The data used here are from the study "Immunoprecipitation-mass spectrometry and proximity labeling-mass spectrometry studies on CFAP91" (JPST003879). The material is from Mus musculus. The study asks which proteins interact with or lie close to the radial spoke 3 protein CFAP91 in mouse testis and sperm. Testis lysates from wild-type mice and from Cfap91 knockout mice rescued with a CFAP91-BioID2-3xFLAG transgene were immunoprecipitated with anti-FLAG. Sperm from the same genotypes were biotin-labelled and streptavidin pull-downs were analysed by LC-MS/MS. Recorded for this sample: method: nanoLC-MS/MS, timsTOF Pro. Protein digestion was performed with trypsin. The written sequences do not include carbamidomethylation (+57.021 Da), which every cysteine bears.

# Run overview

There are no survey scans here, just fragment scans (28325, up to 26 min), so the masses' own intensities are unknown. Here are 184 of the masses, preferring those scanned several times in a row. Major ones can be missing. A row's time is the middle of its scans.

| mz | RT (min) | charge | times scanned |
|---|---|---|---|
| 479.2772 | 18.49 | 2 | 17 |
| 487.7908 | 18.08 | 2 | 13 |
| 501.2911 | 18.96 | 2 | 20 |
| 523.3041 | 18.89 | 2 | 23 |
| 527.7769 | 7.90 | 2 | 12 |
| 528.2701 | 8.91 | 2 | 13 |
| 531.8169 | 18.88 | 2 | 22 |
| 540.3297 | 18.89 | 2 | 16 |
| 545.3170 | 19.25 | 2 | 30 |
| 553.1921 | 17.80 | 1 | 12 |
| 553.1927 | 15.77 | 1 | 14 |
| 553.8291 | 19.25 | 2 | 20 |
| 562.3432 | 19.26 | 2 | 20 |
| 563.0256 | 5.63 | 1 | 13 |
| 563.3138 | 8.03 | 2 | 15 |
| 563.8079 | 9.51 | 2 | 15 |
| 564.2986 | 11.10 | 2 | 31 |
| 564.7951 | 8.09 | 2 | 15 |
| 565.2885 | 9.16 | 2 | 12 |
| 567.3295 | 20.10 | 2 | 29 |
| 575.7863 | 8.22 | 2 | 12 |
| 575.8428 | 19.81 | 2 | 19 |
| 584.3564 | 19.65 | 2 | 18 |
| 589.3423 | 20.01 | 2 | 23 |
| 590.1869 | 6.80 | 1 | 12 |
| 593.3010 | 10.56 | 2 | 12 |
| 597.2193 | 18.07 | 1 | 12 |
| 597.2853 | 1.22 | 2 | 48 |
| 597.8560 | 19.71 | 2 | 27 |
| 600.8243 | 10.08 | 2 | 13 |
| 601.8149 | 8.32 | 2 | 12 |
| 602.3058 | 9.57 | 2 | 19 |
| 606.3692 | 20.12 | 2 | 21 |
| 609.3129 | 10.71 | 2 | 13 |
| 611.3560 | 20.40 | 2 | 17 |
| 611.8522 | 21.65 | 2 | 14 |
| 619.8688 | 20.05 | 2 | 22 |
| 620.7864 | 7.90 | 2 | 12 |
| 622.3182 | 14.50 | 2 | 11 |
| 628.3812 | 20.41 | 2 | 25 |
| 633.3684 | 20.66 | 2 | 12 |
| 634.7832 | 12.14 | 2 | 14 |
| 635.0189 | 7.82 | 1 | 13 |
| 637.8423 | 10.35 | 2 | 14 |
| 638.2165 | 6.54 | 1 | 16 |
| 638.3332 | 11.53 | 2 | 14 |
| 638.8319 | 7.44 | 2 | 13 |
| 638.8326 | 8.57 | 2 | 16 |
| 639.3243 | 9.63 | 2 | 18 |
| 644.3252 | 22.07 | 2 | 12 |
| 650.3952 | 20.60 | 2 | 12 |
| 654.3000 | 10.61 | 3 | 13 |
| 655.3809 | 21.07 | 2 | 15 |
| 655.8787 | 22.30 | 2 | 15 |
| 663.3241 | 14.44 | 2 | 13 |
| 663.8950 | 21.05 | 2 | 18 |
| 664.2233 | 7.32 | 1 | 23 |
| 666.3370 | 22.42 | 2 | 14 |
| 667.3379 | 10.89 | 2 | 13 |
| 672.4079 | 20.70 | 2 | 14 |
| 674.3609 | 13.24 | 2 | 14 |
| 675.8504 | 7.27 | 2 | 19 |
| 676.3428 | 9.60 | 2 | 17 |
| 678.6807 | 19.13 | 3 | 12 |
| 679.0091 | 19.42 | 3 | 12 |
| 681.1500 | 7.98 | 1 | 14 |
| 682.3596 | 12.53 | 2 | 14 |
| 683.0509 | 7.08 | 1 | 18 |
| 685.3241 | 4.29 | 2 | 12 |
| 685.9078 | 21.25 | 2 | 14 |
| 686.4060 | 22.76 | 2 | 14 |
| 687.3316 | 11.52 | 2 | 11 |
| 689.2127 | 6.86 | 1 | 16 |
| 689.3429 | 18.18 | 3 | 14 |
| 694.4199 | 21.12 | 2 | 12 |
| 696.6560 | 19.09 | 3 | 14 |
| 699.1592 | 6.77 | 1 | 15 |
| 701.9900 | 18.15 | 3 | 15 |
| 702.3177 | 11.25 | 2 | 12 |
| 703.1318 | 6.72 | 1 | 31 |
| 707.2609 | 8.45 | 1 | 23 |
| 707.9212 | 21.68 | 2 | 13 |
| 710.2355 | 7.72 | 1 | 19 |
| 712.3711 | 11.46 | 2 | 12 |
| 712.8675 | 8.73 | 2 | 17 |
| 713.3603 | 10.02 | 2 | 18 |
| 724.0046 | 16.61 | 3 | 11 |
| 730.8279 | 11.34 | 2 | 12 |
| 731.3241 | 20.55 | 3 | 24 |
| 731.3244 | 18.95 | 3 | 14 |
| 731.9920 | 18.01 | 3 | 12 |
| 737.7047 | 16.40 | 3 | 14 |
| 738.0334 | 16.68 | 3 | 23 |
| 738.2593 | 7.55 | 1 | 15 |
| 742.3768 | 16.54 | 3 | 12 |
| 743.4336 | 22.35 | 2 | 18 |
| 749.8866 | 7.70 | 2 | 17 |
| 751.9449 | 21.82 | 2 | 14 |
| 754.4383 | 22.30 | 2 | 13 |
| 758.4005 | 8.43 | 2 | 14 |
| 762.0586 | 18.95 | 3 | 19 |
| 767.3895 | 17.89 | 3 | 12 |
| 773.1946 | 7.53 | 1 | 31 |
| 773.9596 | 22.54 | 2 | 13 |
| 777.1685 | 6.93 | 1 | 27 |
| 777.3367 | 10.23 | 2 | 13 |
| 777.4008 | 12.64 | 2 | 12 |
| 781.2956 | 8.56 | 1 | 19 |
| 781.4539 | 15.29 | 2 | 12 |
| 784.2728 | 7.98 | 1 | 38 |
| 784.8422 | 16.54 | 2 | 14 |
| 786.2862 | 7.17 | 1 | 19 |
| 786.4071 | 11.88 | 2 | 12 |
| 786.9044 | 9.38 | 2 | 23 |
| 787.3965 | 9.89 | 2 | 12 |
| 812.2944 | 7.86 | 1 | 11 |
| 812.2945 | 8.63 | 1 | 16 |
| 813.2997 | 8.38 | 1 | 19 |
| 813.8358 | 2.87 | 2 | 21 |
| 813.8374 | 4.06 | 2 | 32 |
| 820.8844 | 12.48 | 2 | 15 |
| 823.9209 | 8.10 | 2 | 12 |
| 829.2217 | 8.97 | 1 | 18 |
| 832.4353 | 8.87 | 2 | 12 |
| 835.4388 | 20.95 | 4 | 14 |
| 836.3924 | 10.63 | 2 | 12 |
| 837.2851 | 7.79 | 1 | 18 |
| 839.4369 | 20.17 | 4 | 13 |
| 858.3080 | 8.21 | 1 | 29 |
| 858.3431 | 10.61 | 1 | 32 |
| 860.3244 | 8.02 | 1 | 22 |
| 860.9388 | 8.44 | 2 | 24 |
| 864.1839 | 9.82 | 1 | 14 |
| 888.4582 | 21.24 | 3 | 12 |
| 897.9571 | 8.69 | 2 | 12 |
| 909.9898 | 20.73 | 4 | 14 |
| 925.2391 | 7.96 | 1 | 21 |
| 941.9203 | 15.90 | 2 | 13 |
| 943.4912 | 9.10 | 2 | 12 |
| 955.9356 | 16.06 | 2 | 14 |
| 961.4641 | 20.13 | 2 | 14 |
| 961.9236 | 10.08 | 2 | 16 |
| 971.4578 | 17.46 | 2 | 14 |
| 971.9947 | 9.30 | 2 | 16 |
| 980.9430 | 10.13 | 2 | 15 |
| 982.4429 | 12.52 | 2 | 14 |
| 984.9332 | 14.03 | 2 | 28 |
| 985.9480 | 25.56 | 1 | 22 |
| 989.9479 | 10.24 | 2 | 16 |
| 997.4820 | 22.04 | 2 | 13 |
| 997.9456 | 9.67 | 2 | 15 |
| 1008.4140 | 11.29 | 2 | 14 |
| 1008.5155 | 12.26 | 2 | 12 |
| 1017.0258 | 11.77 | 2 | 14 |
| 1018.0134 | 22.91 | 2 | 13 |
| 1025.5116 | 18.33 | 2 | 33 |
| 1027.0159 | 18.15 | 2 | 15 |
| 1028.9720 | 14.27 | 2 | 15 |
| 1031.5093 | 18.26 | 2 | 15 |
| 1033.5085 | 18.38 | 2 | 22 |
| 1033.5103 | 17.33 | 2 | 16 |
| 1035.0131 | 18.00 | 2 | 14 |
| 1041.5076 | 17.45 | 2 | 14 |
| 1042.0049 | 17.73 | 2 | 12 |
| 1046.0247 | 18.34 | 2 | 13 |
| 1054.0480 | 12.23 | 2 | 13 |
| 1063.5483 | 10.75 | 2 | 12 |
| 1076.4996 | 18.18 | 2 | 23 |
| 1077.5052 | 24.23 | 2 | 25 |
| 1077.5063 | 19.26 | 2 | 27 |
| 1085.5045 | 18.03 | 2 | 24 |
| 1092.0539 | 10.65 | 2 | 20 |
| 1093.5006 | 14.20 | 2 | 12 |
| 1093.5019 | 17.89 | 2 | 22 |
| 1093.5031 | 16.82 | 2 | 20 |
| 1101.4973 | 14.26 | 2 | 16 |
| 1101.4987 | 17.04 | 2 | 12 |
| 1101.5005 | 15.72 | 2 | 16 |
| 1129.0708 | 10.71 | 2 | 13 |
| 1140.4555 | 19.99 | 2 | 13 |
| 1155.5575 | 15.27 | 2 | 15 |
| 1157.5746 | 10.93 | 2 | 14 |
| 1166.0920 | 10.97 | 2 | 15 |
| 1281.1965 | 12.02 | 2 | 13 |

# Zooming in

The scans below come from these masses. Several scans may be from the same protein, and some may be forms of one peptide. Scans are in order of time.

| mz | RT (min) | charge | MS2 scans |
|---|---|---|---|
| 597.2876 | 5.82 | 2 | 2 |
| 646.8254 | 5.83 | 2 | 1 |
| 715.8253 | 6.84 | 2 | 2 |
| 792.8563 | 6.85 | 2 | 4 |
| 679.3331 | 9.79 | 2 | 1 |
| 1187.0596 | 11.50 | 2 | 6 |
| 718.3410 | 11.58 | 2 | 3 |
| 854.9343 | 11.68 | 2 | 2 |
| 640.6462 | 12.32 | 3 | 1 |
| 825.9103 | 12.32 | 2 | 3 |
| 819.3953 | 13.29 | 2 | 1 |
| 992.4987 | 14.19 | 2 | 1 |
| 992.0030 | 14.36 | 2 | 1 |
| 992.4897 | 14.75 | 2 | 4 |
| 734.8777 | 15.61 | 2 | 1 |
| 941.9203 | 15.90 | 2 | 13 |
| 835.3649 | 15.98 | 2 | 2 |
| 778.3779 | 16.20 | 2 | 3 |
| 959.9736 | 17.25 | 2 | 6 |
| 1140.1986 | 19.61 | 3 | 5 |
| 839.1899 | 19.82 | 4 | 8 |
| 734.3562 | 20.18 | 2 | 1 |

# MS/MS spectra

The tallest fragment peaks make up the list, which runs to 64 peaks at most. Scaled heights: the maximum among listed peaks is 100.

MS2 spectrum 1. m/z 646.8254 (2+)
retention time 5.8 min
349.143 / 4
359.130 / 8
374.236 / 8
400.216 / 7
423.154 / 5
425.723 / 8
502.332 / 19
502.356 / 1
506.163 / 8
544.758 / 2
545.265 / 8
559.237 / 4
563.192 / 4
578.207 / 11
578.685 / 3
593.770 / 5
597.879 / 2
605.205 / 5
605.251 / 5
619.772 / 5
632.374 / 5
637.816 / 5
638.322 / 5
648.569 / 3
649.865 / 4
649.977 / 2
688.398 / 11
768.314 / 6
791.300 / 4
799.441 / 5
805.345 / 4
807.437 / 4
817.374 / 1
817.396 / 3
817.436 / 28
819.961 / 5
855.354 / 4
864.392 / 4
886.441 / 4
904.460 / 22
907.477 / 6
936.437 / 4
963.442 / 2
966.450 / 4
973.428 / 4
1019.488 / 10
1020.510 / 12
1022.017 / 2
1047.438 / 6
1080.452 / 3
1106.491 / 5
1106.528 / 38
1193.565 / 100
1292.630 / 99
Best match: VSSDSEGEKAGVK (prob. 90%)
Protein: Cylicin-2 (Cylc2, A0A571BEE2)
Peak identities: y4 at 374.236, y8-H2O++ at 400.216, y5 at 502.332, y11-H2O++ at 544.758, y11-NH3++ at 545.265, b6 at 605.251, precursor-H2O++ at 637.816, precursor-H2O++ iso1 at 638.322, y7 at 688.398, b8 at 791.300, y8-H2O at 799.441, y8 at 817.436, y9-H2O at 886.441, y9 at 904.460, b10-NH3 at 973.428, y10 at 1019.488, b11 at 1047.438, y11 at 1106.528, y12 at 1193.565, precursor at 1292.630

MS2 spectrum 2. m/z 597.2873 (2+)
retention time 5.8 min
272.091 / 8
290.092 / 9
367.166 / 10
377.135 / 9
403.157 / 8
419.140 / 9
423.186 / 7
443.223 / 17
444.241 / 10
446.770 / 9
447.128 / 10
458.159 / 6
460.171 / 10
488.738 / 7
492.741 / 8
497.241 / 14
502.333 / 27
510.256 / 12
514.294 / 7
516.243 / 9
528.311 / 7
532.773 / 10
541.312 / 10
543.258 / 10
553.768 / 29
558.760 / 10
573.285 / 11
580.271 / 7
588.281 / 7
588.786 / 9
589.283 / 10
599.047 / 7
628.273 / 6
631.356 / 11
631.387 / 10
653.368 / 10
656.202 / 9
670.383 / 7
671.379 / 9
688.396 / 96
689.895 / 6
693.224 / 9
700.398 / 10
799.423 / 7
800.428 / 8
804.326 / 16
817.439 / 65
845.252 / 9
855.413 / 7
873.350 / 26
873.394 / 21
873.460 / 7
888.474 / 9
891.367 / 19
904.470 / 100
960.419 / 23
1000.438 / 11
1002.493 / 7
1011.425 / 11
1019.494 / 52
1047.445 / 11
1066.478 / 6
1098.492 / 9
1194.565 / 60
Against scan 1, this peptide measures about 99.08 Da lighter. The peaks in common include that scan's y5, y7, y8, y9 and y10.
Best match: SSDSEGEKAGVK (prob. 99%)
Protein: Cylicin-2 (Cylc2, A0A571BEE2)
Peak identities: internal SDSE at 419.140, y5 at 502.333, y10++ at 510.256, y11++ at 553.768, precursor-H2O++ at 588.281, precursor-H2O++ iso1 at 588.786, precursor-H2O++ iso2 at 589.283, y7-H2O at 670.383, y7 at 688.396, y8-H2O at 799.423, y8 at 817.439, b9-H2O at 873.350, b9 at 891.367, y9 at 904.470, y10 at 1019.494

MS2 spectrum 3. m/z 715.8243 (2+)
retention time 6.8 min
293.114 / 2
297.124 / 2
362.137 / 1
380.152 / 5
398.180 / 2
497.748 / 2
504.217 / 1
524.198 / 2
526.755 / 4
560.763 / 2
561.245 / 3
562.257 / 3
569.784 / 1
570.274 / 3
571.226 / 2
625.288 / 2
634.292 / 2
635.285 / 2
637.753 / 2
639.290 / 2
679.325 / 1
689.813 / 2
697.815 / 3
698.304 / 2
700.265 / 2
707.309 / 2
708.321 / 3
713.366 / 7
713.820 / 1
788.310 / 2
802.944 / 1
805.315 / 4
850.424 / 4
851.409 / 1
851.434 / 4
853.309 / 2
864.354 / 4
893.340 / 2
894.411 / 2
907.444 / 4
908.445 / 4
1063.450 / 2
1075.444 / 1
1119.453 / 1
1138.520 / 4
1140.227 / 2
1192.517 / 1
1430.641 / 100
Best match: YESGSGHSSGLGHR (prob. 99%)
Protein: Hornerin (HRNR, Q86YZ3, Homo sapiens), a common contaminant
Peak identities: b2 at 293.114, b3-H2O at 362.137, b3 at 380.152, y10++ at 497.748, b5 at 524.198, y12-H2O++ at 560.763, y13-H2O++ at 625.288, y13++ at 634.292, b7-H2O at 700.265, precursor-NH3++ at 707.309, y7 at 713.366, b8 at 805.315, y8 at 850.424, y8 iso1 at 851.434, y9 at 907.444, y9 iso1 at 908.445, b12 at 1119.453, y12 at 1138.520, precursor at 1430.641

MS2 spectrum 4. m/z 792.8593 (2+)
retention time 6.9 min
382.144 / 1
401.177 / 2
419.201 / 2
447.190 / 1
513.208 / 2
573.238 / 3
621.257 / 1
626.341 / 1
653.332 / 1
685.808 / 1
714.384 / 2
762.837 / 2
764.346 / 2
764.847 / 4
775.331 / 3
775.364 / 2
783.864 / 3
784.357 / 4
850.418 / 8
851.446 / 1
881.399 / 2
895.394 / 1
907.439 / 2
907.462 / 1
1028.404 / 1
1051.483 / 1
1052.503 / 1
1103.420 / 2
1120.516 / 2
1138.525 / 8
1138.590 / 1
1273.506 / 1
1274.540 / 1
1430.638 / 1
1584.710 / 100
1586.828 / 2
Compared with scan 3, this peptide measures about 154.07 Da heavier. The peaks in common include scan 3's y8, y9 and y12. Shifted by that mass: scan 3's b2 to 447.190 (b4 here).
Best match: GPYESGSGHSSGLGHR (prob. 99%)
Protein: Hornerin (HRNR, Q86YZ3, Homo sapiens), a common contaminant
Peak identities: b4 at 447.190, b6-H2O at 573.238, y6 at 626.341, y15++ at 764.346, precursor-H2O++ at 783.864, precursor-NH3++ at 784.357, y8 at 850.418, y9 at 907.439, b11-H2O at 1028.404, y11 at 1051.483, b12 at 1103.420, y12-H2O at 1120.516, y12 at 1138.525, y14 at 1430.638, precursor at 1584.710

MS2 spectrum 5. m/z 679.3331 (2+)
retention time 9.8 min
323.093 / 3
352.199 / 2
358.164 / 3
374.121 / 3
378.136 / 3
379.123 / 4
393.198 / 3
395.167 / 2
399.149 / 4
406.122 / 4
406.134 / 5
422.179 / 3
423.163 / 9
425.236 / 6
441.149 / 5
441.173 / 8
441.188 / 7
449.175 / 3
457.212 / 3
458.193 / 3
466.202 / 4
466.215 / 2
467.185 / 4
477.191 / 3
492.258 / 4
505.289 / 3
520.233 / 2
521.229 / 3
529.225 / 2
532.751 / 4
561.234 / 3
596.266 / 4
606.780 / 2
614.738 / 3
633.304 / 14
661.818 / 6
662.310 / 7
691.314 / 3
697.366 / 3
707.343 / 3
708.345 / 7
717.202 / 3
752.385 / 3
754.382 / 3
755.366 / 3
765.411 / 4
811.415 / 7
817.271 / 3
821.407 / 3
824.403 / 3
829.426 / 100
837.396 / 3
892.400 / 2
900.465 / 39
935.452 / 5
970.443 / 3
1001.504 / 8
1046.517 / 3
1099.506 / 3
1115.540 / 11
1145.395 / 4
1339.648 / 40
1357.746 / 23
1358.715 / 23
Best match: QNNTAPVIDEEK (prob. 99%)
Protein: Cylicin-2 (Cylc2, A0A571BEE2)
Peak identities: internal PVID at 425.236, b4-NH3 at 441.173, b4 at 458.193, y9-H2O++ at 492.258, y4 at 520.233, b5 at 529.225, y11-NH3++ at 606.780, y5 at 633.304, b7-H2O at 707.343, b7-NH3 at 708.345, y7-H2O at 811.415, b8-NH3 at 821.407, y7 at 829.426, y8 at 900.465, b9-H2O at 935.452, y9 at 1001.504, y10 at 1115.540

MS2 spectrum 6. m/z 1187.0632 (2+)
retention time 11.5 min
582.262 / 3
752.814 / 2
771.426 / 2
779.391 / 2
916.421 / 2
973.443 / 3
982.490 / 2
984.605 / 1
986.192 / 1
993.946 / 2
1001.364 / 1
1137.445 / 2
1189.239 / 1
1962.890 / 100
Best match: not identified

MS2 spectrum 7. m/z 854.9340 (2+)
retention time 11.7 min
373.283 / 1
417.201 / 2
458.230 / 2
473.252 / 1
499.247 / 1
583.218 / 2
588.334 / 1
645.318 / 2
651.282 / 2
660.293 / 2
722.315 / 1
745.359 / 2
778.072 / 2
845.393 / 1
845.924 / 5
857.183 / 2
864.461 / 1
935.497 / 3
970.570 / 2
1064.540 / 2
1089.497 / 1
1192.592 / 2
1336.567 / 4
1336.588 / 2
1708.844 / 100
Best match: KDSSVQEATSTSDILK (prob. 90%)
Protein: Serine/arginine repetitive matrix protein 1 (Srrm1, Q52KI8)
Peak identities: y3 at 373.283, b5-H2O at 499.247, b6 at 645.318, b8 at 845.393, precursor-H2O++ at 845.924, y8 at 864.461, y9 at 935.497, y10 at 1064.540, y11 at 1192.592, b13 at 1336.588, precursor at 1708.844

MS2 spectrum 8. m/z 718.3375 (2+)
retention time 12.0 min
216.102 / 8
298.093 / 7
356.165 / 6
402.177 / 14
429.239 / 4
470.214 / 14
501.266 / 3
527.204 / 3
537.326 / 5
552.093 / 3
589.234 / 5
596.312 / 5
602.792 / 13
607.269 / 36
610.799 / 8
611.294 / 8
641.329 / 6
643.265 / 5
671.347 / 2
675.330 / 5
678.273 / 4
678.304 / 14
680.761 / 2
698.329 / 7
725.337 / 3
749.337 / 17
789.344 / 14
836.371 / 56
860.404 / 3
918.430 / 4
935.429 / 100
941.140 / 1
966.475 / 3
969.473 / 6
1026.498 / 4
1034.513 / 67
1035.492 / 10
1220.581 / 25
Best match: SQWVVSAAHCYK (prob. 99%)
Protein: Trypsin (P00761, Sus scrofa), a common contaminant
Peak identities: b3 at 402.177, y3 at 470.214, y4 at 607.269, y10++ at 610.799, y5 at 678.304, y6 at 749.337, y7 at 836.371, y8-NH3 at 918.430, y8 at 935.429, b9 at 966.475, y9 at 1034.513, y10 at 1220.581

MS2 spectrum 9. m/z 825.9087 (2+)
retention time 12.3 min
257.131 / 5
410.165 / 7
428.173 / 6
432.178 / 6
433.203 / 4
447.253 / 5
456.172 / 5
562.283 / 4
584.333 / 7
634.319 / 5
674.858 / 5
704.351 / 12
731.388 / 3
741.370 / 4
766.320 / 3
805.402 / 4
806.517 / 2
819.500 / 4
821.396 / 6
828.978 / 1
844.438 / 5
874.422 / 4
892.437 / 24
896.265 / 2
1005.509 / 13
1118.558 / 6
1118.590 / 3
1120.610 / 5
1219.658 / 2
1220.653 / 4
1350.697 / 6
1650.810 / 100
Best match: SSQETLLSTAADKDGK (prob. 99%)
Protein: Cylicin-2 (Cylc2, A0A571BEE2)
Peak identities: b4 at 432.178, y4 at 447.253, y5 at 562.283, y13++ at 674.858, y7 at 704.351, b7-H2O at 741.370, y8 at 805.402, y9-H2O at 874.422, y9 at 892.437, y10 at 1005.509, y11 at 1118.590, y12 at 1219.658, precursor at 1650.810

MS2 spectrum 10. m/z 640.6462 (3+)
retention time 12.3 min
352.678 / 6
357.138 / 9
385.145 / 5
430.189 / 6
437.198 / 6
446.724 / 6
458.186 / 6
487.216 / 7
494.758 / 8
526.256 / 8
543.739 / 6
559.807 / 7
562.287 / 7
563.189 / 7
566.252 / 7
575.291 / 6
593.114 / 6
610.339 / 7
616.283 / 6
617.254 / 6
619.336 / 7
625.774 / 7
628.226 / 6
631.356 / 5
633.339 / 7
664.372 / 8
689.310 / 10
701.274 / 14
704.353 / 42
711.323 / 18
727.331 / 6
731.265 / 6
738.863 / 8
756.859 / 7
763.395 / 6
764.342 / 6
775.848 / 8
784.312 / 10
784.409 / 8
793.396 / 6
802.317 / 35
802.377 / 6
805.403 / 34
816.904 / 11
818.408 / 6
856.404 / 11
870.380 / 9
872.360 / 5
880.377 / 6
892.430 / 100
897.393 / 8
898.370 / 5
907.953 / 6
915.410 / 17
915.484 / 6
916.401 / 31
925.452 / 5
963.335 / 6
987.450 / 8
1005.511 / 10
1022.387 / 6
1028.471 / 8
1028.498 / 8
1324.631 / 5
Best match: DATSS[Dehydrated]QETLLSTAADKDGK (prob. 25%); or DATSSQE[Dehydrated]TLLSTAADKDGK (prob. 25%); or DATS[Dehydrated]SQETLLSTAADKDGK (prob. 20%); or DATSSQET[Dehydrated]LLSTAADKDGK (prob. 10%)
Positional isomers that this scan does not fully resolve.
Protein: Cylicin-2 (Cylc2, A0A571BEE2)
Peak identities (best match): y7++ at 352.678, b4-H2O at 357.138, internal ADKD at 430.189, y9++ at 446.724, y10-NH3++ at 494.758, y11++ at 559.807, y5 at 562.287, y12++ at 610.339, y6-NH3 at 616.283, b7 at 701.274, y7 at 704.353, b8-H2O at 784.312, b8 at 802.317, y8 at 805.403, y16++ at 816.904, y9 at 892.430, b9-H2O at 897.393, b9-NH3 at 898.370, b9 at 915.410, y10 at 1005.511, b10 at 1028.498

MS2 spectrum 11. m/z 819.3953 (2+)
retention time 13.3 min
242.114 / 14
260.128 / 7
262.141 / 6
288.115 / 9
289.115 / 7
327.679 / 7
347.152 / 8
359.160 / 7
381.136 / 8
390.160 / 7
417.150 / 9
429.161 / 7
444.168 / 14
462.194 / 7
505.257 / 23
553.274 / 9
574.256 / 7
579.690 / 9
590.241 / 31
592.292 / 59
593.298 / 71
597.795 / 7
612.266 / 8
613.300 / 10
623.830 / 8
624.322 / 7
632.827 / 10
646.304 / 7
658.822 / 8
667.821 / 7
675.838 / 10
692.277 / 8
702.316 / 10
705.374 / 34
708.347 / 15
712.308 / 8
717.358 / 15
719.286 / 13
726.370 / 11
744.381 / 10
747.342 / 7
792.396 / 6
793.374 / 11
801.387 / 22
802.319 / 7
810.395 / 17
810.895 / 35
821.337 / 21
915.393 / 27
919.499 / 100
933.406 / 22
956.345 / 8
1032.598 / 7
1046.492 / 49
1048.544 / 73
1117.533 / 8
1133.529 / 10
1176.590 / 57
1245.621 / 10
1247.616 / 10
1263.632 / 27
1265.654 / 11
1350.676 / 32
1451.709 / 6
Best match: DATSSQETLLSTAADK (prob. 99%)
Protein: Cylicin-2 (Cylc2, A0A571BEE2)
Peak identities: a3 at 260.128, y2 at 262.141, b3 at 288.115, internal ATSS at 347.152, b5-H2O at 444.168, y5 at 505.257, b6 at 590.241, y6 at 592.292, y13++ at 675.838, y7 at 705.374, y14-H2O++ at 717.358, b7 at 719.286, y14++ at 726.370, b8-H2O at 802.319, precursor-H2O++ at 810.395, precursor-NH3++ at 810.895, b9-H2O at 915.393, y9 at 919.499, b9 at 933.406, b10 at 1046.492, y10 at 1048.544, b11 at 1133.529, y11 at 1176.590, y12-H2O at 1245.621, y12 at 1263.632, y13 at 1350.676, y14 at 1451.709

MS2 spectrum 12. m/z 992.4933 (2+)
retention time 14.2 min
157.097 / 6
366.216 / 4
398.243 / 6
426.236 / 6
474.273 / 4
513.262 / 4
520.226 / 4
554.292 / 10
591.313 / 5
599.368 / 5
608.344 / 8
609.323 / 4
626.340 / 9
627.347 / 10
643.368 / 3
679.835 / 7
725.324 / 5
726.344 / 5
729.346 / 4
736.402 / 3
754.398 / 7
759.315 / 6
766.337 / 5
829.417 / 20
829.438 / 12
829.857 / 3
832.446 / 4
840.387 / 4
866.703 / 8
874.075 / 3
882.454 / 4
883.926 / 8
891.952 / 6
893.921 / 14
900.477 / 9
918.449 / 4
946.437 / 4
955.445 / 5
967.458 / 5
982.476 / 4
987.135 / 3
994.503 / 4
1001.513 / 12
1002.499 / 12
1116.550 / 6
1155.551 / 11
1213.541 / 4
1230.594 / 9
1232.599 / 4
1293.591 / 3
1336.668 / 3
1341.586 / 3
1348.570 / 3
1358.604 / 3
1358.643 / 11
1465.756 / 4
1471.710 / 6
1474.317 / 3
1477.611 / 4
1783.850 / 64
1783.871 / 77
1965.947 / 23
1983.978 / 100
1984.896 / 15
Relative to scan 5, this peptide measures about 626.32 Da heavier. Recurring here: scan 5's y4, y7, y8 and y9. Shifted by that mass: scan 5's b5 to 1155.551 (b11 here).
Best match: SLPSQLQNN[Deamidated]TAPVIDEEK (prob. 95%)
Protein: Cylicin-2 (Cylc2, A0A571BEE2)
Peak identities: internal LPSQ at 426.236, b5 at 513.262, y4 at 520.226, internal PSQLQ at 554.292, b6-H2O at 608.344, b6-NH3 at 609.323, b6 at 626.340, y12++ at 679.835, b7-H2O at 736.402, b7 at 754.398, y7 at 829.438, y8-H2O at 882.454, y16-NH3++ at 883.926, y8 at 900.477, y9 at 1001.513, y10 at 1116.550, b11 at 1155.551, y11-NH3 at 1213.541, y11 at 1230.594, y12 at 1358.643, y13 at 1471.710, y16 at 1783.871, precursor at 1983.978

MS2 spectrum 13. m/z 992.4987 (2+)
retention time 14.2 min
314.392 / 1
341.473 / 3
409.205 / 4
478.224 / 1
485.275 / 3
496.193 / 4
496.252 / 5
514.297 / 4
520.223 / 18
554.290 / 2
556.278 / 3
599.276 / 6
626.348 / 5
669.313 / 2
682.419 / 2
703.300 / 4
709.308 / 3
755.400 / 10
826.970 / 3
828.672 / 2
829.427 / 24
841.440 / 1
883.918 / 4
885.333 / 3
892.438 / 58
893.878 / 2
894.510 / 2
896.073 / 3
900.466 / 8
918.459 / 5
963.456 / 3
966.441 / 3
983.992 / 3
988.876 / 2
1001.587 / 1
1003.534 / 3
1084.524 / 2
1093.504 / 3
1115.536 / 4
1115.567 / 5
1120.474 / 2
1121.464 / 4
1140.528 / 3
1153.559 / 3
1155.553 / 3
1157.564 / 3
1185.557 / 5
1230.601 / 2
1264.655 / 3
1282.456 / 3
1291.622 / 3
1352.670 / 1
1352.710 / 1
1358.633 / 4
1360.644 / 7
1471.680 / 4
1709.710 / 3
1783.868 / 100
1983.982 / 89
Best match: SLPSQLQ[Deamidated]NNTAPVIDEEK (prob. 45%); or SLPSQLQN[Deamidated]NTAPVIDEEK (prob. 40%)
Positional isomers that this scan does not fully resolve.
Protein: Cylicin-2 (Cylc2, A0A571BEE2)
Peak identities (best match): y4 at 520.223, b6 at 626.348, b7 at 755.400, y7 at 829.427, y16-NH3++ at 883.918, y16++ at 892.438, y8 at 900.466, b9-NH3 at 966.441, precursor-NH3++ at 983.992, b10 at 1084.524, y10 at 1115.567, b11 at 1155.553, y12 at 1358.633, y16 at 1783.868, precursor at 1983.982

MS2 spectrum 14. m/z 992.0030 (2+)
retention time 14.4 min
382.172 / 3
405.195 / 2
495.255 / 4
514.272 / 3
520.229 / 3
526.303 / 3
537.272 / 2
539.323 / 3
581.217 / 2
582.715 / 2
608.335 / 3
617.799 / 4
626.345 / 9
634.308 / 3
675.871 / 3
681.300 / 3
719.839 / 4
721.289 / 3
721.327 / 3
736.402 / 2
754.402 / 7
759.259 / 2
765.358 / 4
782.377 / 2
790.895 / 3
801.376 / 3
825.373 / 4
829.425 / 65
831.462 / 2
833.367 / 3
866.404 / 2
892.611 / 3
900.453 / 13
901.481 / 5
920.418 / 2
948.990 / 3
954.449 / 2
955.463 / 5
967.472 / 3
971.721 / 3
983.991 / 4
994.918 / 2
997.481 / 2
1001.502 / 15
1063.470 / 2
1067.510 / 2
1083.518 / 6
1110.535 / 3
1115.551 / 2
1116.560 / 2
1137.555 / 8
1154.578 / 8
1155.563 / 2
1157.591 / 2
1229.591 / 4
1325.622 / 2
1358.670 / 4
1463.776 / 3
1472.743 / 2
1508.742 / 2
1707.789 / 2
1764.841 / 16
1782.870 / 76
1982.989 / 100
Against scan 12, the neutral mass is about 0.98 Da lighter. The peaks in common include that scan's b6, b7, y4, y7 and y9. Shifted by that mass: that scan's b11 to 1154.578, y10 to 1115.551, y11 to 1229.591, y16 to 1782.870.
Best match: SLPSQLQNNTAPVIDEEK (prob. 99%)
Protein: Cylicin-2 (Cylc2, A0A571BEE2)
Peak identities: y3 at 405.195, b5-H2O at 495.255, y4 at 520.229, b6-H2O at 608.335, b6 at 626.345, b7-H2O at 736.402, b7 at 754.402, y14-H2O++ at 790.895, y7 at 829.425, y8 at 900.453, y9 at 1001.502, y10 at 1115.551, b11-NH3 at 1137.555, b11 at 1154.578, y11 at 1229.591, b14 at 1463.776, y16-H2O at 1764.841, y16 at 1782.870, precursor at 1982.989

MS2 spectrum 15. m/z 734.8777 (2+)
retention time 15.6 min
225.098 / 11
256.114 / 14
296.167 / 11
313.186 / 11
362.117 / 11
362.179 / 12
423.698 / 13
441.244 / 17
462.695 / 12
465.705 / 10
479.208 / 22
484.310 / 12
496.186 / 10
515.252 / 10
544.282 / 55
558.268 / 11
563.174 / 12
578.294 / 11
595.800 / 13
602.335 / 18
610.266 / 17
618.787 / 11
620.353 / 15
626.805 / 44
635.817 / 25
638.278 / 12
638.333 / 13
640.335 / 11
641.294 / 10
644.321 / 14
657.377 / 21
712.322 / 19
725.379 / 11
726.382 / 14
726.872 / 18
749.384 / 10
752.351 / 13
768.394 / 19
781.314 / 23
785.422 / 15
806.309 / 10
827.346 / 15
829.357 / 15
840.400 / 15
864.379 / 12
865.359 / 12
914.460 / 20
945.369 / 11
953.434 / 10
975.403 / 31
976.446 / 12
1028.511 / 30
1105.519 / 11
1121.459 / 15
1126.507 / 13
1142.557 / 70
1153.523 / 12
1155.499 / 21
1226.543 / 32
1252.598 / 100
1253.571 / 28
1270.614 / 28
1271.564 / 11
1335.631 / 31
Best match: VVQNNEQLHQLF (prob. 99%)
Protein: Histone H2A-Bbd type 1 (H2ab1, Q9CQ70)
Peak identities: b4 at 441.244, y4 at 544.282, b10++ at 595.800, y10-H2O++ at 626.805, y10++ at 635.817, y5-NH3 at 640.335, y5 at 657.377, y6-NH3 at 768.394, y6 at 785.422, y7 at 914.460, y8 at 1028.511, y9 at 1142.557, y10-H2O at 1252.598, y10-NH3 at 1253.571, y10 at 1270.614

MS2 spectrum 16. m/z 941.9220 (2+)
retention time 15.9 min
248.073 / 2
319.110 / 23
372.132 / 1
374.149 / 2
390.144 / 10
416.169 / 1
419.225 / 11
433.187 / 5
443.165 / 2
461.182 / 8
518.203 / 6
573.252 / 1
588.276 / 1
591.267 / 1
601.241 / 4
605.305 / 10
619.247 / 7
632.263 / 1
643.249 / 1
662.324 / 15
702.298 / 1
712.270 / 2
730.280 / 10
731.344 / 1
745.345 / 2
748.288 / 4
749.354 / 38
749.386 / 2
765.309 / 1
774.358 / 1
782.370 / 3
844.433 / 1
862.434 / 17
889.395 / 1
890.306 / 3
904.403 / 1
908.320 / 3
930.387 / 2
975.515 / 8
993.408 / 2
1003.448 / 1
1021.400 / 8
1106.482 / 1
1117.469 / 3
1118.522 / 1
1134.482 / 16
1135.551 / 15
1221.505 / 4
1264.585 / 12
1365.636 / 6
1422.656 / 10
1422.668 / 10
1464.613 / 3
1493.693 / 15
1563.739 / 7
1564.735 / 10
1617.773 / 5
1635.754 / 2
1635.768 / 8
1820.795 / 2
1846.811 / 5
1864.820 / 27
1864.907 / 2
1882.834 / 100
Best match: SCAAAGTECLISGWGNTK (prob. 99%)
Protein: Trypsin (P00761, Sus scrofa), a common contaminant
Peak identities: b2 at 248.073, b3 at 319.110, b4-H2O at 372.132, internal CAAA at 374.149, b4 at 390.144, y4 at 419.225, a5 at 433.187, b5-H2O at 443.165, b5 at 461.182, b6 at 518.203, y5-NH3 at 588.276, b7-H2O at 601.241, y5 at 605.305, b7 at 619.247, y6 at 662.324, b8-H2O at 730.280, y7-H2O at 731.344, b8 at 748.288, y7 at 749.354, y15-NH3++ at 774.358, y8-H2O at 844.433, y8 at 862.434, y17-H2O++ at 889.395, b9-H2O at 890.306, b9 at 908.320, y9 at 975.515, a10 at 993.408, b10 at 1021.400, y10-NH3 at 1118.522, b11 at 1134.482, y10 at 1135.551, b12 at 1221.505, y11 at 1264.585, y12 at 1365.636, y13 at 1422.668, b14 at 1464.613, y14 at 1493.693, y15 at 1564.735, y16-H2O at 1617.773, y16 at 1635.768, precursor at 1882.834

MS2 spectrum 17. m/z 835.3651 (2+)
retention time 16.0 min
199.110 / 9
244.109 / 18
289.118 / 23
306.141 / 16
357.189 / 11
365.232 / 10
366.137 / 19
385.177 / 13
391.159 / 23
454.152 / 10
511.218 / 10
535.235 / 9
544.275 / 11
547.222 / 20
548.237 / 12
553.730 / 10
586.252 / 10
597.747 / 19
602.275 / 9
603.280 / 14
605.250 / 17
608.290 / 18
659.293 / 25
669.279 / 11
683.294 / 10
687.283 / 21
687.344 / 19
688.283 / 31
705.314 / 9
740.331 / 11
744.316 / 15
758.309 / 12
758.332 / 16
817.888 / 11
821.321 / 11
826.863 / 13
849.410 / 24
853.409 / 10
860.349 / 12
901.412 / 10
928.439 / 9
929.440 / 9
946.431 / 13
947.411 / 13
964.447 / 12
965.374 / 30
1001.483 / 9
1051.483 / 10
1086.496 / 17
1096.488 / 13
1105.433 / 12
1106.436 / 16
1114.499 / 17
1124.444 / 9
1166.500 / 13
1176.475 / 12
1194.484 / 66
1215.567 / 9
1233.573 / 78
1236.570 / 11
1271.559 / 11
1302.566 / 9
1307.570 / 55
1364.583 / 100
Best match: unidentified

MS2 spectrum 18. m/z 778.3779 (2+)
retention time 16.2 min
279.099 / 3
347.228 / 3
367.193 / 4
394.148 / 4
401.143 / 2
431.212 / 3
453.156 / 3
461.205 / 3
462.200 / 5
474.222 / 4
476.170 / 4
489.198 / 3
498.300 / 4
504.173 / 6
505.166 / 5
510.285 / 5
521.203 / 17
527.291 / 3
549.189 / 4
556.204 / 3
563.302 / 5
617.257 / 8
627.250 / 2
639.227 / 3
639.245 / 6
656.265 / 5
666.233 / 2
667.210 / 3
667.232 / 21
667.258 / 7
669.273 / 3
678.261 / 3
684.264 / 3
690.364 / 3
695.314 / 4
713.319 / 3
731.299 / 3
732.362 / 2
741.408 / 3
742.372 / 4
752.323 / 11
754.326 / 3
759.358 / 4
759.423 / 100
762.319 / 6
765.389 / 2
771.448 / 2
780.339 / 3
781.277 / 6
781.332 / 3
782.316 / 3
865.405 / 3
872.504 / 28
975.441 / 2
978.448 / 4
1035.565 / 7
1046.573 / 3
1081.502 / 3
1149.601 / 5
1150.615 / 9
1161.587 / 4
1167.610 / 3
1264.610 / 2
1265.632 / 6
Best match: GAYDNYIPVSELSK (prob. 90%)
Protein: Cylicin-2 (Cylc2, A0A571BEE2)
Peak identities: internal YD at 279.099, y3 at 347.228, b5-NH3 at 504.173, b5 at 521.203, internal YDNY at 556.204, y5 at 563.302, a6 at 656.265, b6-NH3 at 667.232, b6 at 684.264, y7-H2O at 741.408, y7 at 759.423, y8 at 872.504, b9-H2O at 975.441, y9 at 1035.565, y10 at 1149.601

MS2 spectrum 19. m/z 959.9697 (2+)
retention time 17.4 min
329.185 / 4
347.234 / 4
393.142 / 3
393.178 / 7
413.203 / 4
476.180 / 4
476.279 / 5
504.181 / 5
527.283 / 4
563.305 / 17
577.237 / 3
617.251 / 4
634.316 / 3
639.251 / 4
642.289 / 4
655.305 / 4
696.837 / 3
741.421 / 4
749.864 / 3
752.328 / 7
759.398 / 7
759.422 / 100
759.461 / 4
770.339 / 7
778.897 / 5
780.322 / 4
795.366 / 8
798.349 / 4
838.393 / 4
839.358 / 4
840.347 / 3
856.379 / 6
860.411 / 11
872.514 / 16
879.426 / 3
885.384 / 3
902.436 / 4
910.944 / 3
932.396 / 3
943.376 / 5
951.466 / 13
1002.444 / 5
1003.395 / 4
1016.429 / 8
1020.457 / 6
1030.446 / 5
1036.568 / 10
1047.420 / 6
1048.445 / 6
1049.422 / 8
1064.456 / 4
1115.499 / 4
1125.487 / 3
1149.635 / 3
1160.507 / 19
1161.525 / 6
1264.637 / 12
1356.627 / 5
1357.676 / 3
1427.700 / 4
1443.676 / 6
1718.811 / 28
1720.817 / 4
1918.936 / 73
Compared with scan 18, the neutral mass is about 363.18 Da heavier. Recurring here: that scan's y3, y5, y7 and y8.
Best match: VTYGAYDNYIPVSELSK (prob. 99%)
Protein: Cylicin-2 (Cylc2, A0A571BEE2)
Peak identities: y3 at 347.234, internal YDN at 393.142, internal TYGA at 393.178, internal PVSE at 413.203, y4 at 476.279, y5 at 563.305, b6 at 655.305, y7-H2O at 741.421, y13++ at 749.864, b7-H2O at 752.328, y7 at 759.422, b7 at 770.339, y8 at 872.514, precursor-NH3++ at 951.466, y10 at 1149.635, b10 at 1160.507, y11 at 1264.637, b12 at 1356.627, y12 at 1427.700, b13 at 1443.676, y15 at 1718.811, precursor at 1918.936

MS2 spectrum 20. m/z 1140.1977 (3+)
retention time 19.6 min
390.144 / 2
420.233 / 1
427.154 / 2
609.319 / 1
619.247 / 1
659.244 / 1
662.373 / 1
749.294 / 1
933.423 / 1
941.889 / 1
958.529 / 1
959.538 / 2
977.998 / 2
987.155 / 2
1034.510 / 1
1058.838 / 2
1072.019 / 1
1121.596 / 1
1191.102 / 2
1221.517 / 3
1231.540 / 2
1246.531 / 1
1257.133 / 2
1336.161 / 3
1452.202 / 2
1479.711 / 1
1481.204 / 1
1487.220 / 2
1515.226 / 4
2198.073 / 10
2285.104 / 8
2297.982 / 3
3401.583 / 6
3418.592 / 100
Best match: SCAAAGTECLISGWGNTKSSGSS[Formyl]YPSLLQCLK (prob. 10%); or SCAAAGTECLISGWGNTKSSGS[Formyl]SYPSLLQCLK (prob. 10%); or SCAAAGTECLISGWGNTKSS[Formyl]GSSYPSLLQCLK (prob. 5%); or SCAAAGTECLISGWGNTKS[Formyl]SGSSYPSLLQCLK (prob. 5%)
Positional isomers that this scan does not fully resolve.
Protein: Trypsin (P00761, Sus scrofa), a common contaminant, if the peptide is right
Peak identities (best match): b4 at 390.144, y3 at 420.233, b7 at 619.247, y8 at 958.529, y18++ at 977.998, y9 at 1121.596, b12 at 1221.517, y24++ at 1336.161, y27++ at 1479.711, y28++ at 1515.226, y20 at 2198.073, y21 at 2285.104, b23 at 2297.982, precursor at 3418.592

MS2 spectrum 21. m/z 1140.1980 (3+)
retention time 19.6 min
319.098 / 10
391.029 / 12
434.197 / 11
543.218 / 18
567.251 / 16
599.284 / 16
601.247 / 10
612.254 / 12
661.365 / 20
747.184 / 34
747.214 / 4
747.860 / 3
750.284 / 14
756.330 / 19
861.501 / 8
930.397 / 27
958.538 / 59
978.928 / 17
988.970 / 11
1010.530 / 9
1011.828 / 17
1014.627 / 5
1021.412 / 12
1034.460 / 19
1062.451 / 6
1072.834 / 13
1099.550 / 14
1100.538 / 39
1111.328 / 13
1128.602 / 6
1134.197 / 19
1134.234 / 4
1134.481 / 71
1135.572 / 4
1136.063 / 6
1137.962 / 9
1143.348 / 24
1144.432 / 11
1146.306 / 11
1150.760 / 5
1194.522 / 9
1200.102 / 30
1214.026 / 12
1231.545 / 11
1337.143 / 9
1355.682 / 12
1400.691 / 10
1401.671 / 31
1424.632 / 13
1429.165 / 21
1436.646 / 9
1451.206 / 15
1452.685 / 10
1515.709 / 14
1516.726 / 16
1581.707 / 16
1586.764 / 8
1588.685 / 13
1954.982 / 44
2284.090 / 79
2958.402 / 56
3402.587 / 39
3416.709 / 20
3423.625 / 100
Best match: SCAAAGTECLISGWGNTKSS[Formyl]GSSYPSLLQCLK (prob. 10%); or SCAAAGTECLISGWGNTKS[Formyl]SGSSYPSLLQCLK (prob. 10%); or SCAAAGTECLISGWGNT[Formyl]KSSGSSYPSLLQCLK (prob. 10%); or SCAAAGTECLISGWGNTKSSGSS[Formyl]YPSLLQCLK (prob. 5%)
Positional isomers that this scan does not fully resolve.
Protein: Trypsin (P00761, Sus scrofa), a common contaminant, if the peptide is right
Peak identities (best match): b7-H2O at 601.247, y5 at 661.365, y7 at 861.501, y8 at 958.538, b10 at 1021.412, b21++ at 1062.451, y20++ at 1099.550, precursor-H2O+++ at 1134.197, b11 at 1134.481, y25++ at 1400.691, y26++ at 1451.206, y18 at 1954.982, y27 at 2958.402

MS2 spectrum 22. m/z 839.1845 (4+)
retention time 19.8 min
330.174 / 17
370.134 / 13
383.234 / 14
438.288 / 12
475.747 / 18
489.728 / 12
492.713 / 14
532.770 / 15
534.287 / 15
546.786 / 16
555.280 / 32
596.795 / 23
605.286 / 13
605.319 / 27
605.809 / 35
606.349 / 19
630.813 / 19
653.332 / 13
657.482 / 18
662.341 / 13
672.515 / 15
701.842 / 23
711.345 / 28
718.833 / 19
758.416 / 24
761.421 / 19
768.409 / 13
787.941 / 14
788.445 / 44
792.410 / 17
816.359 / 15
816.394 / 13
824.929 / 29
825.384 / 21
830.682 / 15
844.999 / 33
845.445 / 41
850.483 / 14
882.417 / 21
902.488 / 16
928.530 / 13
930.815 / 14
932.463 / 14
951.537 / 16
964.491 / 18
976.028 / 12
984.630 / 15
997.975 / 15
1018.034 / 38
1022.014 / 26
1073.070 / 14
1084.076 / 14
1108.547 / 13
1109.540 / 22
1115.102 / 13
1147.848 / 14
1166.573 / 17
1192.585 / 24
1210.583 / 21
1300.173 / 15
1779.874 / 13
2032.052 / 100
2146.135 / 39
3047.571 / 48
Best match: IITHPNFNGNTLDNDIM[Oxidation]LIKLS[Formyl]SPATLNSR (prob. 30%); or IITHPNFNGNTLDNDIM[Oxidation]LIK[Formyl]LSSPATLNSR (prob. 5%)
Positional isomers that this scan does not fully resolve.
Protein: Trypsin (P00761, Sus scrofa), a common contaminant, if the peptide is right
Peak identities (best match): b6-NH3++ at 330.174, b11-NH3++ at 596.795, b12-NH3++ at 653.332, y7 at 758.416, y14++ at 787.941, b15-NH3++ at 825.384, y8 at 845.445, y19++ at 1073.070, b10 at 1108.547, b11-NH3 at 1192.585, b16 at 1779.874, y18 at 2032.052

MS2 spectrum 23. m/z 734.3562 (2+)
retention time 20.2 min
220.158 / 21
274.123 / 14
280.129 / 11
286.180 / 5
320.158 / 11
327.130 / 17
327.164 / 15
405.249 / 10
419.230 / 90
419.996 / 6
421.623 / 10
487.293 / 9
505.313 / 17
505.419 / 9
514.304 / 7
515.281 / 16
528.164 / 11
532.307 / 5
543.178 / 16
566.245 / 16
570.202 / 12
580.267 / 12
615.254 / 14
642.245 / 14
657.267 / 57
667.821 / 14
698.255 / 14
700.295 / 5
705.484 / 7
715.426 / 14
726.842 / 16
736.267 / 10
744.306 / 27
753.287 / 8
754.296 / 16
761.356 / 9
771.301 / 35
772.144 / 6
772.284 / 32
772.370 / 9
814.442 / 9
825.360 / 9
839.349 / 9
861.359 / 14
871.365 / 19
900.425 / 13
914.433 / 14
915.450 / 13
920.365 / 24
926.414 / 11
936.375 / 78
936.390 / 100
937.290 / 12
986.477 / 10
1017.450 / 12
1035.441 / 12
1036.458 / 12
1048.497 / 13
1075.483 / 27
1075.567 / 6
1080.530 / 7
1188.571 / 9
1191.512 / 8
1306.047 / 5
Best match: ITAFVPNDGCLNF (prob. 99%)
Protein: Small ribosomal subunit protein uS12 (Rps23, P62267)
Peak identities: y2 at 280.129, b3 at 286.180, b5-H2O at 514.304, b5 at 532.307, y7 at 839.349, b9 at 915.450, y8 at 936.390, y9-H2O at 1017.450, y9 at 1035.441, b10 at 1075.483, b11 at 1188.571

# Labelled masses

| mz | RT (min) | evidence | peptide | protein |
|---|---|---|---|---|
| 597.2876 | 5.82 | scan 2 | SSDSEGEKAGVK | Cylc2 |
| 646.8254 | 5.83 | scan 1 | VSSDSEGEKAGVK | Cylc2 |
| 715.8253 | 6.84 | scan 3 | YESGSGHSSGLGHR | HRNR of Homo sapiens, a contaminant |
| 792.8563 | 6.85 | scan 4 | GPYESGSGHSSGLGHR | HRNR of Homo sapiens, a contaminant |
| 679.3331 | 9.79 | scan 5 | QNNTAPVIDEEK | Cylc2 |
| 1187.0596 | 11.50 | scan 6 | not assigned | - |
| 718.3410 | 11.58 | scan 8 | SQWVVSAAHCYK | Trypsin (P00761) of Sus scrofa, a contaminant |
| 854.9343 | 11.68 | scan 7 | KDSSVQEATSTSDILK | Srrm1 |
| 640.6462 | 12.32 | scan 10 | DATSS[Dehydrated]QETLLSTAADKDGK (site uncertain) | Cylc2 |
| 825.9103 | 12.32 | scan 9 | SSQETLLSTAADKDGK | Cylc2 |
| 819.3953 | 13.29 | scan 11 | DATSSQETLLSTAADK | Cylc2 |
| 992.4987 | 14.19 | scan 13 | SLPSQLQ[Deamidated]NNTAPVIDEEK (site uncertain) | Cylc2 |
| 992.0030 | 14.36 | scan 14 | SLPSQLQNNTAPVIDEEK | Cylc2 |
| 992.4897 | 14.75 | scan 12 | SLPSQLQNN[Deamidated]TAPVIDEEK | Cylc2 |
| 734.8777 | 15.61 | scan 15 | VVQNNEQLHQLF | H2ab1 |
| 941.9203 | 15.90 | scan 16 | SCAAAGTECLISGWGNTK | Trypsin (P00761) of Sus scrofa, a contaminant |
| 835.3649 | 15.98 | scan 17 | not assigned | - |
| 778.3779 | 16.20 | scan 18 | GAYDNYIPVSELSK | Cylc2 |
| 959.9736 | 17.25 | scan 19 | VTYGAYDNYIPVSELSK | Cylc2 |
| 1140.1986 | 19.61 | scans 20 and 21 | SCAAAGTECLISGWGNTKSS[Formyl]GSSYPSLLQCLK (only a guess) | Trypsin (P00761) of Sus scrofa, a contaminant, if the peptide is right |
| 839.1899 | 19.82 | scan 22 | IITHPNFNGNTLDNDIM[Oxidation]LIKLS[Formyl]SPATLNSR (only a guess) | Trypsin (P00761) of Sus scrofa, a contaminant, if the peptide is right |
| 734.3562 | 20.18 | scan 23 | ITAFVPNDGCLNF | Rps23 |

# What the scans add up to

- Scans 1, 2, 5, 9, 10, 11, 12, 13, 14, 18 and 19: 9 peptides of Cylicin-2 (Cylc2, A0A571BEE2). These scans cover residues 9-25, 49-66, 168-180 and 297-315 of its 422 residues.
- Scans 3 and 4: 2 peptides of Hornerin (HRNR, Q86YZ3, Homo sapiens), a common contaminant. These scans cover residues 1038-1053 of its 2850 residues.
- Scans 8 and 16: 2 peptides of Trypsin (P00761, Sus scrofa), a common contaminant. These scans cover residues 40-51 and 116-133 of its 231 residues. Scans 20, 21 and 22 may belong here too.